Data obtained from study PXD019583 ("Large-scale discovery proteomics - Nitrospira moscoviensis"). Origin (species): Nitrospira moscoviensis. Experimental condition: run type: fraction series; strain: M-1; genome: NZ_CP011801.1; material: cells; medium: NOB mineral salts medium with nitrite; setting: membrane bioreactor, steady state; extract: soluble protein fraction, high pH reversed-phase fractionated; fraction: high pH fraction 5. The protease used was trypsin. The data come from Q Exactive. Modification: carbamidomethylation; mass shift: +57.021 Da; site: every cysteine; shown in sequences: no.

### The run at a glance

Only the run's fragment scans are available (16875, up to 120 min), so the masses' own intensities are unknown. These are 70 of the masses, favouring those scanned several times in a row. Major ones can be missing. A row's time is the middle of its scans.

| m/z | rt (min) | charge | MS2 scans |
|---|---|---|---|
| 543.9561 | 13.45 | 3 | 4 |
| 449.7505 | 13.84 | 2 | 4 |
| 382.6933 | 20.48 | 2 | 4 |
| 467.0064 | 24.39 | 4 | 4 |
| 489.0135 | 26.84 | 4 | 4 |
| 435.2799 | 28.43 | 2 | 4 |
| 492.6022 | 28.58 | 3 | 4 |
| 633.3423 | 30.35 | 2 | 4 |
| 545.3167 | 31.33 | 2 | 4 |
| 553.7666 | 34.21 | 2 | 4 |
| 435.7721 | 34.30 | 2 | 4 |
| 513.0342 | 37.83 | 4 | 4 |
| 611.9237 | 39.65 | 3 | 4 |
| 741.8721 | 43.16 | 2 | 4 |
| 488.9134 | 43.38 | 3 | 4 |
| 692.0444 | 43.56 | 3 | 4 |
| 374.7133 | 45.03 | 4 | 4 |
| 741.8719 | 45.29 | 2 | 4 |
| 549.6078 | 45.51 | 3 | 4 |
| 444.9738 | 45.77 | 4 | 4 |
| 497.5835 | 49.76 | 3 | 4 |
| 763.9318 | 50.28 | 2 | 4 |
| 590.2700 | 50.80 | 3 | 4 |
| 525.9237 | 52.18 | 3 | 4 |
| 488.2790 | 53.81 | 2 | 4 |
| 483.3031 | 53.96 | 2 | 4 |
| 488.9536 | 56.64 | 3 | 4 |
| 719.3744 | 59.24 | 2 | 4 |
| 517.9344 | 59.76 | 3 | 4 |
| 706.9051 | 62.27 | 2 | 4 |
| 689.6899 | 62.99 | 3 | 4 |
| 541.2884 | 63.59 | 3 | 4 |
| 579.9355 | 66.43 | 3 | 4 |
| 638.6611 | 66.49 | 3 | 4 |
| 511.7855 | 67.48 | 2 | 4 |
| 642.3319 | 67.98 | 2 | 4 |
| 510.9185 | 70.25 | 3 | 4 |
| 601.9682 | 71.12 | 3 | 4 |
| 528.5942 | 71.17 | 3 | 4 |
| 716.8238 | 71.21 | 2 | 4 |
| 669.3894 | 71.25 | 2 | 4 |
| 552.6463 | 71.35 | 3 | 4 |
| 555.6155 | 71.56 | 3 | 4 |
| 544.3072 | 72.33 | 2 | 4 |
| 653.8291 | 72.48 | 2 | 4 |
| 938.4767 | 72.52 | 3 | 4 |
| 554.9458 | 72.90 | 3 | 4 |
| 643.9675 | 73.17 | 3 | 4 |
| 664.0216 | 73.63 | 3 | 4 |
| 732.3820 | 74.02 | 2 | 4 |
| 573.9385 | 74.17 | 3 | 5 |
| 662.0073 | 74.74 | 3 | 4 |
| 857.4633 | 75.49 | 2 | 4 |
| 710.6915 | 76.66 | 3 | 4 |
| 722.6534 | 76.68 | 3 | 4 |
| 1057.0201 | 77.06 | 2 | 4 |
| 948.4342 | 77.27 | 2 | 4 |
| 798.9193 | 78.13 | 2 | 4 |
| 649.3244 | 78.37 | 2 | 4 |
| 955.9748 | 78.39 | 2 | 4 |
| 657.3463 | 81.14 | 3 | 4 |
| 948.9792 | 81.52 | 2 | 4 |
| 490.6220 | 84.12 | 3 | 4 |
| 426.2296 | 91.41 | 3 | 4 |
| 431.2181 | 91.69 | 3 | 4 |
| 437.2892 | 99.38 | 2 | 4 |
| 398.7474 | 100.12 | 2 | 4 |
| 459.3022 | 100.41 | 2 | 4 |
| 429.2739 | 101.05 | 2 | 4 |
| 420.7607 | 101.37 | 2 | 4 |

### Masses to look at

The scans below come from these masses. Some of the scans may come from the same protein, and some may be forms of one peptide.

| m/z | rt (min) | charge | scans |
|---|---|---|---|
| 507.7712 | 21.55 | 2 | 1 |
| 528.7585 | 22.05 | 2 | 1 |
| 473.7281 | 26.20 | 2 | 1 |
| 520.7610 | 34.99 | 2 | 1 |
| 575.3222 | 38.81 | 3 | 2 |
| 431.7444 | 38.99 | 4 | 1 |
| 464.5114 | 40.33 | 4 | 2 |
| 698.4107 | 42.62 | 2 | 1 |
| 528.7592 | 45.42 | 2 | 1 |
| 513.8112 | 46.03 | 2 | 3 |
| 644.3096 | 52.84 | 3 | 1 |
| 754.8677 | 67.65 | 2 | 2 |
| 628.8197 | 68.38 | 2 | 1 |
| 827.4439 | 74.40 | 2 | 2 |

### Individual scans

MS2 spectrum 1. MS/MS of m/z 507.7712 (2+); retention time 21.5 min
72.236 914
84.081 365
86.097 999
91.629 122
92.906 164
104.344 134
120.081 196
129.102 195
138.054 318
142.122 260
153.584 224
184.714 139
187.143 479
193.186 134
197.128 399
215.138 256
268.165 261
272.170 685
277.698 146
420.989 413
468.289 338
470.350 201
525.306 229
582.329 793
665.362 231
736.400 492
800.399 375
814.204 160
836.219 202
Peak annotations: imm L/I 86.10, a2+ 187.14, b2-H2O+ 197.13, b2+ 215.14, b3-H2O+ 268.17, y2+ 272.17, y4+ 468.29, y5+ 525.31, y6+ 582.33, y7-CH4SO+ 665.36, y8-CH4SO+ 736.40, y8+ 800.40
Sequences that fit:
* LTAM[+15.9949]GGPVPR	99%

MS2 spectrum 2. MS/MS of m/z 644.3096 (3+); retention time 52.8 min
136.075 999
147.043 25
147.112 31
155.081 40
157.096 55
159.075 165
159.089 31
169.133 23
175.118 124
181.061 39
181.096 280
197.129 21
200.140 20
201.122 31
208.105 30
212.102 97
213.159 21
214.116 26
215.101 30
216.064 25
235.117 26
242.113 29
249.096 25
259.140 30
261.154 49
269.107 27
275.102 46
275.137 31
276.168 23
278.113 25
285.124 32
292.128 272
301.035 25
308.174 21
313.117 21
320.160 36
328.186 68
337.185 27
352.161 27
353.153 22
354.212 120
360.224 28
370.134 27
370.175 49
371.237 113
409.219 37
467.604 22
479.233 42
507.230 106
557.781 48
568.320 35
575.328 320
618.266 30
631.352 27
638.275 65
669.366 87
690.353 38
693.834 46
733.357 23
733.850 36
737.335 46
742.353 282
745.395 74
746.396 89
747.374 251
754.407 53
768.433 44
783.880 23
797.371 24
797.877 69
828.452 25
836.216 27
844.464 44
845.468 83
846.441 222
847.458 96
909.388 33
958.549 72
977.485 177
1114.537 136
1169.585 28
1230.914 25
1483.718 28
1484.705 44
Peak annotations: imm Y 136.08, internal PG 155.08, b2+ 157.10, internal PV-CO 169.13, y1+ 175.12, internal PV 197.13, internal PGS 242.11, internal HM 269.11, internal YQ 292.13, b3+ 320.16, internal SQH 353.15, y3-NH3+ 354.21, y3+ 371.24, internal PGSQH 507.23, y10++ 557.78, y5+ 575.33, y6+ 690.35, y13++ 693.83, y14-H2O++ 733.36, y14-NH3++ 733.85, y14++ 742.35, y7+ 747.37, y15-H2O++ 797.37, y15-NH3++ 797.88, y8+ 846.44, y9+ 977.49, y10+ 1114.54, y14+ 1483.72
Sequences that fit:
* GVYQPGSQHMVGDGFPVR	99%
Apparently also in the isolation window: VDILVNNAGITR, 2+, precursor 642.86. Ions: b2+ 215.10, b3+ 328.19, y6+ 631.35, y7+ 745.40, y8+ 844.46

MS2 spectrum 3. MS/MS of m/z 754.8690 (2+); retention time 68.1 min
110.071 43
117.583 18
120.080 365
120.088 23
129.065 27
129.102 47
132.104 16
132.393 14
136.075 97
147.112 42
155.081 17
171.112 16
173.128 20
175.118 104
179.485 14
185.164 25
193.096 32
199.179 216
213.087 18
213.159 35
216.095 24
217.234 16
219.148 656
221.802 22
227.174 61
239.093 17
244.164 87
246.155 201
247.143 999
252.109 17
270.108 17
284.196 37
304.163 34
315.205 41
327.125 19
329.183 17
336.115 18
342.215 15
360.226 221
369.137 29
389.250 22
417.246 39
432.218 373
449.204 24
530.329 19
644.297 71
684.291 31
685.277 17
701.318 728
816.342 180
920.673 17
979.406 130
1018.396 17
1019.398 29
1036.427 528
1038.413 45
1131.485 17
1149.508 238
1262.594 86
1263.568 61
Peak annotations: imm F 120.08, imm Y 136.08, internal GP 155.08, internal IG 171.11, y1+ 175.12, internal VI-CO 185.16, internal II-CO 199.18, internal PD 213.09, internal VI 213.16, a2+ 219.15, internal II 227.17, y2+ 246.16, b2+ 247.14, internal DGP 270.11, internal IIG 284.20, internal GPDG 327.13, internal GYD 336.12, b3-H2O+ 342.22, b3+ 360.23, y4+ 432.22, b5+ 530.33, y6+ 644.30, y7-NH3+ 684.29, y7+ 701.32, y8+ 816.34, y9+ 979.41, y10-NH3+ 1019.40, y10+ 1036.43, y11+ 1149.51, y12+ 1262.59
Sequences that fit:
* FVIIGYDGPDGEAR	99%

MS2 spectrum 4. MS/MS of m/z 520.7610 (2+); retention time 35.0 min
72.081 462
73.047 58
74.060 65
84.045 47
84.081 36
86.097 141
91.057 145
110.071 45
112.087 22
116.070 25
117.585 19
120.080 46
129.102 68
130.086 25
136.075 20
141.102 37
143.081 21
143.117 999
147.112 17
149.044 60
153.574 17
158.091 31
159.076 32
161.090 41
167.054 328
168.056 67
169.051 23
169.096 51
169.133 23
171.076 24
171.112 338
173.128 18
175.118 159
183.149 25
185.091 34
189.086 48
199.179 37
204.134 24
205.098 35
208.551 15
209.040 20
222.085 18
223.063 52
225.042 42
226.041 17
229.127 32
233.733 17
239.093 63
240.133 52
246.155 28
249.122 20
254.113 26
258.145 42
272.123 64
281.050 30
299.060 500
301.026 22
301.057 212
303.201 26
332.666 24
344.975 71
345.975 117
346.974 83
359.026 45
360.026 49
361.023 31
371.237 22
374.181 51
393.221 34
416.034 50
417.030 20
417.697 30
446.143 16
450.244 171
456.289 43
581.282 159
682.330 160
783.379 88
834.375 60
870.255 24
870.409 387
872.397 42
Peak annotations: imm V 72.08, imm T 74.06, imm R-NH3 112.09, imm F 120.08, a2+ 143.12, y1-NH3+ 158.09, internal ST-CO 161.09, internal ST-H2O 171.08, b2+ 171.11, y1+ 175.12, internal ST 189.09, internal GF 205.10, y2-NH3+ 229.13, b3-H2O+ 240.13, y2+ 246.16, b3+ 258.15, y6-H2O++ 332.67, y3+ 393.22, y4+ 450.24, y5+ 581.28, y6+ 682.33, y7+ 783.38, y8+ 870.41
Sequences that fit:
* AVSTTMGFAR	99%

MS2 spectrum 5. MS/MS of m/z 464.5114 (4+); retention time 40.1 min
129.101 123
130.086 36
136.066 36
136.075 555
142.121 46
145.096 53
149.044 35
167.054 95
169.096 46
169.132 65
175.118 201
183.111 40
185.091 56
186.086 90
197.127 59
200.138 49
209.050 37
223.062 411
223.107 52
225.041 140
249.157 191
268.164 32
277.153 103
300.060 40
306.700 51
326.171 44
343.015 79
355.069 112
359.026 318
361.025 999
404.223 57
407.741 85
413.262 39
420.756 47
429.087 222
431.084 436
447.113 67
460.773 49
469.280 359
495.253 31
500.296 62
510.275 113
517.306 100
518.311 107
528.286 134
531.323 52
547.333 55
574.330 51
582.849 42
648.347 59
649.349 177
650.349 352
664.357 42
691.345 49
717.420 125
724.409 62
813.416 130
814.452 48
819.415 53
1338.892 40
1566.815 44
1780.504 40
Peak annotations: imm Y 136.08, y1+ 175.12, internal GGA 186.09, y5++ 306.70, internal PVE 326.17, y7++ 420.76, y8-NH3++ 460.77, y8++ 469.28, a6+ 500.30, b6-H2O+ 510.28, b6+ 528.29, y10-NH3++ 574.33, y10++ 582.85, b7+ 691.35, y6-NH3+ 724.41, b8+ 819.42
Sequences that fit:
* RVGGASYQVPVEIRPAR	90%

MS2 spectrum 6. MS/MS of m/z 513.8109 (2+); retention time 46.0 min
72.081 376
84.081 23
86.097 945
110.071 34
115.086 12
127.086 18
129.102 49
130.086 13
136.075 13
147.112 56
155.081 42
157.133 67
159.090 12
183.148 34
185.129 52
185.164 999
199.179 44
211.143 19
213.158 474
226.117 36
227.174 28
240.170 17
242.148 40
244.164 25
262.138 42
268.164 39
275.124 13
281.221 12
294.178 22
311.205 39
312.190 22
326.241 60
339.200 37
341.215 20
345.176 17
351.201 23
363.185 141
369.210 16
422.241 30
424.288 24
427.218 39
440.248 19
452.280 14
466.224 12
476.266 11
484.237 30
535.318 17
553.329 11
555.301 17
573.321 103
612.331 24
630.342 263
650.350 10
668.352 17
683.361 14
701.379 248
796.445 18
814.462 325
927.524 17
Peak annotations: imm V 72.08, imm K-NH3 84.08, imm L/I 86.10, internal GP-CO 127.09, y1-H2O+ 129.10, y1-NH3+ 130.09, y1+ 147.11, internal GP 155.08, internal LA-CO 157.13, internal PL-CO 183.15, internal LA 185.13, a2+ 185.16, internal IL-CO 199.18, internal PL 211.14, b2+ 213.16, internal AGP 226.12, internal IL 227.17, internal LAG 242.15, y2+ 262.14, internal GPL 268.16, internal PLT-H2O 294.18, internal PLT 312.19, b3+ 326.24, internal LAGP 339.20, y3-H2O+ 345.18, y3+ 363.19, internal GPLT 369.21, internal PLTD 427.22, y4+ 476.27, y5+ 573.32, y6-H2O+ 612.33, y6+ 630.34, y7+ 701.38, y8-H2O+ 796.45, y8+ 814.46
Sequences that fit:
* VILAGPLTDK	99%

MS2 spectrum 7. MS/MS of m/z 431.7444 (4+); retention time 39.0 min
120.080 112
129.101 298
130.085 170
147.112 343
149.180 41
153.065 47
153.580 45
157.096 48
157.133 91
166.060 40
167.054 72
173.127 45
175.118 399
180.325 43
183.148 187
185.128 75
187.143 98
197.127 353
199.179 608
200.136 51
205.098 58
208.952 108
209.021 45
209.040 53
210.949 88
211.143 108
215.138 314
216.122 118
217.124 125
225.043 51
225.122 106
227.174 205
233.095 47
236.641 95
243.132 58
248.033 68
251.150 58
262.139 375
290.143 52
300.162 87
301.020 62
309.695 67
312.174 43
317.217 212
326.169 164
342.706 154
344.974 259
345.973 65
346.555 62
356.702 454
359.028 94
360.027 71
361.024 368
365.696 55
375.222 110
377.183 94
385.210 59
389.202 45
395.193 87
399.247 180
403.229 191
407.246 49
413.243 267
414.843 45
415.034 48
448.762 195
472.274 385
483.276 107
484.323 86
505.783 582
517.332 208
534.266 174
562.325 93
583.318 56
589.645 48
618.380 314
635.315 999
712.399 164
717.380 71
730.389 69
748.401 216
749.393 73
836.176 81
Peak annotations: y1-H2O+ 129.10, y1-NH3+ 130.09, y1+ 147.11, y4++ 236.64, b2+ 251.15, y2+ 262.14, internal PLD 326.17, b6++ 356.70, y3+ 375.22, b3+ 407.25, b7++ 413.24, b8++ 448.76, y4+ 472.27, b9++ 505.78, b10++ 562.33, b6+ 712.40
Sequences that fit:
* IHRPAHLANLEPLDK	99%

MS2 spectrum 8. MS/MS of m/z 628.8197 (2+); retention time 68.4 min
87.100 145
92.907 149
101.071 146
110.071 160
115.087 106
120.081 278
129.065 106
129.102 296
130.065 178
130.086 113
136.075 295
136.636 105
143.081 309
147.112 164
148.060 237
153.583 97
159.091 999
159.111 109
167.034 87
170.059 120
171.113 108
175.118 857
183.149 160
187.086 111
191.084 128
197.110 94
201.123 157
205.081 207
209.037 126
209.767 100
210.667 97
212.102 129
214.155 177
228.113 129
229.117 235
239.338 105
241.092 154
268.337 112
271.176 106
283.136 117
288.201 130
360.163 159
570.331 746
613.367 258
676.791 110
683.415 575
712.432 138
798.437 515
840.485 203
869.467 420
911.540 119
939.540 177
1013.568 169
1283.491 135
Peak annotations: imm W 159.09, y1+ 175.12, y2-NH3+ 271.18, internal PNA 283.14, y2+ 288.20, y5+ 570.33, y6+ 683.42, y7+ 798.44
Sequences that fit:
* GGSWADLPNALR	99%

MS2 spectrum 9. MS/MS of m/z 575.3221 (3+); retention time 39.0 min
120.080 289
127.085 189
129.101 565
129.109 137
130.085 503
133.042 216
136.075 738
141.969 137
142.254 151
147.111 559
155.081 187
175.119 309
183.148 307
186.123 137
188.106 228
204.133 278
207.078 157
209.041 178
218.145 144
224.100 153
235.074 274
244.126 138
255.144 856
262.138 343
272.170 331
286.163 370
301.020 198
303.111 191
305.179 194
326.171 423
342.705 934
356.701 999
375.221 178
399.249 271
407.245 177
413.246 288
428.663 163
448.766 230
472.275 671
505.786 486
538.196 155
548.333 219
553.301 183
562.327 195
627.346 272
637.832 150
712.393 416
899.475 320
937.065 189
The same neutral mass as scan 7, at another charge and at about the same time. The peaks in common include that scan's b7++, b8++, b9++, b10++, y1+, y2+, y3+ and y4+.
Peak annotations: y1-H2O+ 129.10, y1-NH3+ 130.09, y1+ 147.11, b3++ 204.13, y2-H2O+ 244.13, y2+ 262.14, internal PLD 326.17, b6++ 356.70, y3+ 375.22, b3+ 407.25, b7++ 413.25, b8++ 448.77, y4+ 472.28, b9++ 505.79, b10++ 562.33, b6+ 712.39, y8+ 899.48
Sequences that fit:
* IHRPAHLANLEPLDK	99%

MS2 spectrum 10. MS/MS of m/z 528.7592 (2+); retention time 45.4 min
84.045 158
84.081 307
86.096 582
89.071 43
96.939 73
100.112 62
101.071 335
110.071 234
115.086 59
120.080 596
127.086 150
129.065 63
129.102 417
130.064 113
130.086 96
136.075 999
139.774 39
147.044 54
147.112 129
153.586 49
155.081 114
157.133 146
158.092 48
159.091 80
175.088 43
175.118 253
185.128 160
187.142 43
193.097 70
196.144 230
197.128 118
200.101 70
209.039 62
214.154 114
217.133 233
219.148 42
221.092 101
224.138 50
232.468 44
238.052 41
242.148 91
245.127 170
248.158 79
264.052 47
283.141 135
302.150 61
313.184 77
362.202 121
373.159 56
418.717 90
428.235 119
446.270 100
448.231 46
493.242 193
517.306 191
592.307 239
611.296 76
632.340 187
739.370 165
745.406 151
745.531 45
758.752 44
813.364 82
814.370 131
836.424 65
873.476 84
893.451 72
Peak annotations: imm K-NH3 84.08, imm F 120.08, y1-H2O+ 129.10, y1-NH3+ 130.09, imm Y 136.08, y1+ 147.11, a2+ 193.10, b2+ 221.09, y2+ 248.16, internal GPF 302.15, y3+ 362.20, y7++ 418.72, y4+ 493.24, y5+ 592.31, y6+ 739.37, y7+ 836.42, y8+ 893.45
Sequences that fit:
* YGPFVMNTK	99%

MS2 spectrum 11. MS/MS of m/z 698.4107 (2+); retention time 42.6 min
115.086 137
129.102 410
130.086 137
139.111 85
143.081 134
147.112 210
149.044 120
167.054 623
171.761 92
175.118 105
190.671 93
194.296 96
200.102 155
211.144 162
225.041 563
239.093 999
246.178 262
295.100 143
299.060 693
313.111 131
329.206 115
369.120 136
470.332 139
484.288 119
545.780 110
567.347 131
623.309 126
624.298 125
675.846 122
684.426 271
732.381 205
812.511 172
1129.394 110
Peak annotations: a2+ 115.09, y1-H2O+ 129.10, y1-NH3+ 130.09, b2+ 143.08, y1+ 147.11, y2+ 246.18, y6+ 684.43, y7+ 812.51
Sequences that fit:
* AAIDNVKPIVEVK	90%

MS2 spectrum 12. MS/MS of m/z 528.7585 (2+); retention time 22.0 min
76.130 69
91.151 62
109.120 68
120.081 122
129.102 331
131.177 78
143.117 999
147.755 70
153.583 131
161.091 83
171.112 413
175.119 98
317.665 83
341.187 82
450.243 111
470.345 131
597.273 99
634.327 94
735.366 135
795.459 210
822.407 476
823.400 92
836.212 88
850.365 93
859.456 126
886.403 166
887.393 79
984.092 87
Relative to scan 4, the neutral mass is about 16.00 Da heavier. Shared peaks include that scan's b2+, y1+ and y4+. Shifted by that mass: scan 4's y5+ to 597.27, y8+ to 886.40.
Peak annotations: imm F 120.08, a2+ 143.12, b2+ 171.11, y1+ 175.12, y4+ 450.24, y5+ 597.27, y6-CH4SO+ 634.33, y8-CH4SO+ 822.41, y8+ 886.40
Sequences that fit:
* AVSTTM[+15.9949]GFAR	90%

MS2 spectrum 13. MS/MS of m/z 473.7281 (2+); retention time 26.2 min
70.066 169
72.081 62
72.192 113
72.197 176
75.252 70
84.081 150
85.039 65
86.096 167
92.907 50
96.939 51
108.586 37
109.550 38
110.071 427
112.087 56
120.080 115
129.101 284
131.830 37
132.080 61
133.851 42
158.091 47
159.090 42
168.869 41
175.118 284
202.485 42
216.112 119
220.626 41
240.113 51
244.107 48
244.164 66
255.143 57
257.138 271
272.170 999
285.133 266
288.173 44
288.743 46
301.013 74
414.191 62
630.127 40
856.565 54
Peak annotations: imm P 70.07, imm H 110.07, imm R-NH3 112.09, imm F 120.08, y1-NH3+ 158.09, y1+ 175.12, y2-NH3+ 255.14, a2+ 257.14, y2+ 272.17, b2+ 285.13, b3-H2O+ 414.19
Sequences that fit:
* HFFGADPR	90%

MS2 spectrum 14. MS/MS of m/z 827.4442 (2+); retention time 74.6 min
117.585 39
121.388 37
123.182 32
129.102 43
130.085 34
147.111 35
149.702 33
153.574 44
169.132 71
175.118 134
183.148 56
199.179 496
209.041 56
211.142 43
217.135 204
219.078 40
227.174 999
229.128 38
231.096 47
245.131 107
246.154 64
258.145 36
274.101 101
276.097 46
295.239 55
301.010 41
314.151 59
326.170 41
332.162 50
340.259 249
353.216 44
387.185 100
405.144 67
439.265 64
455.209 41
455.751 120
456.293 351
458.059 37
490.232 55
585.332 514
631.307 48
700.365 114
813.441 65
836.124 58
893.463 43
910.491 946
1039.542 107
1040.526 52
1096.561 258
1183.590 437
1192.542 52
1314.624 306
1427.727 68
Peak annotations: y1+ 175.12, internal PI-CO 183.15, a2+ 199.18, internal PI 211.14, internal IM-CO 217.14, internal MS 219.08, b2+ 227.17, y2-NH3+ 229.13, internal IM 245.13, y2+ 246.15, internal SGE 274.10, internal IMS-H2O 314.15, internal PID 326.17, internal IMS 332.16, b3+ 340.26, internal MSGE 405.14, y4-NH3+ 439.27, internal EPID 455.21, y8++ 455.75, y4+ 456.29, y5+ 585.33, y6+ 700.37, y7+ 813.44, y8-NH3+ 893.46, y8+ 910.49, y9+ 1039.54, y10+ 1096.56, y11+ 1183.59, y12+ 1314.62, y13+ 1427.73
Sequences that fit:
* LLIMSGEPIDEPIAR	99%

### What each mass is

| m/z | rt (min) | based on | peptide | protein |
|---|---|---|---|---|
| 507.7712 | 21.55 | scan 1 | LTAM[+15.9949]GGPVPR | pdhA |
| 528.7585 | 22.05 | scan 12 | AVSTTM[+15.9949]GFAR | pdhA |
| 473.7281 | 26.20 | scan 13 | HFFGADPR | pdhA |
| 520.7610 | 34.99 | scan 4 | AVSTTMGFAR | pdhA |
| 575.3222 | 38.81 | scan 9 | IHRPAHLANLEPLDK | YciI-like protein (A0A0K2G9H3) |
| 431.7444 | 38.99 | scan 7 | IHRPAHLANLEPLDK | YciI-like protein (A0A0K2G9H3) |
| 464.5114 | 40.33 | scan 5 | RVGGASYQVPVEIRPAR | rpsG |
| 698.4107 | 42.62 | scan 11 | AAIDNVKPIVEVK | rpsG |
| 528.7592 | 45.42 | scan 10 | YGPFVMNTK | Putative Quercetin 2,3-dioxygenase (A0A0K2G6A6) |
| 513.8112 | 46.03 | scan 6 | VILAGPLTDK | YciI-like protein (A0A0K2G9H3) |
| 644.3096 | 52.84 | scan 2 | GVYQPGSQHMVGDGFPVR | Putative Quercetin 2,3-dioxygenase (A0A0K2G6A6) |
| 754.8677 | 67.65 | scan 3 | FVIIGYDGPDGEAR | YciI-like protein (A0A0K2G9H3) |
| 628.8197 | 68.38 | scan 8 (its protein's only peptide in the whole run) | GGSWADLPNALR | Sulfatase-modifying factor enzyme-like domain-containing protein (A0A0K2GGU1) (rests on one peptide) |
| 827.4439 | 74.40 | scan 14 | LLIMSGEPIDEPIAR | Putative Quercetin 2,3-dioxygenase (A0A0K2G6A6) |

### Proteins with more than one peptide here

- Scans 1, 4, 12 and 13: 3 peptides of Pyruvate dehydrogenase E1 component (pdhA, A0A0K2GIK6). These scans cover residues 341-348, 460-469 and 496-505 of its 893 residues.
- Scans 2, 10 and 14: 3 peptides of Putative Quercetin 2,3-dioxygenase (NITMOv2_0011, A0A0K2G6A6). These scans cover residues 13-30 and 252-275 of its 294 residues.
- Scans 3, 6, 7 and 9: 3 peptides of YciI-like protein (NITMOv2_0817, A0A0K2G9H3). These scans cover residues 3-16, 19-33 and 37-46 of its 92 residues.
- Scans 5 and 11: 2 peptides of Small ribosomal subunit protein uS7 (rpsG, A0A0K2G9L3). These scans cover residues 64-76 and 79-95 of its 156 residues.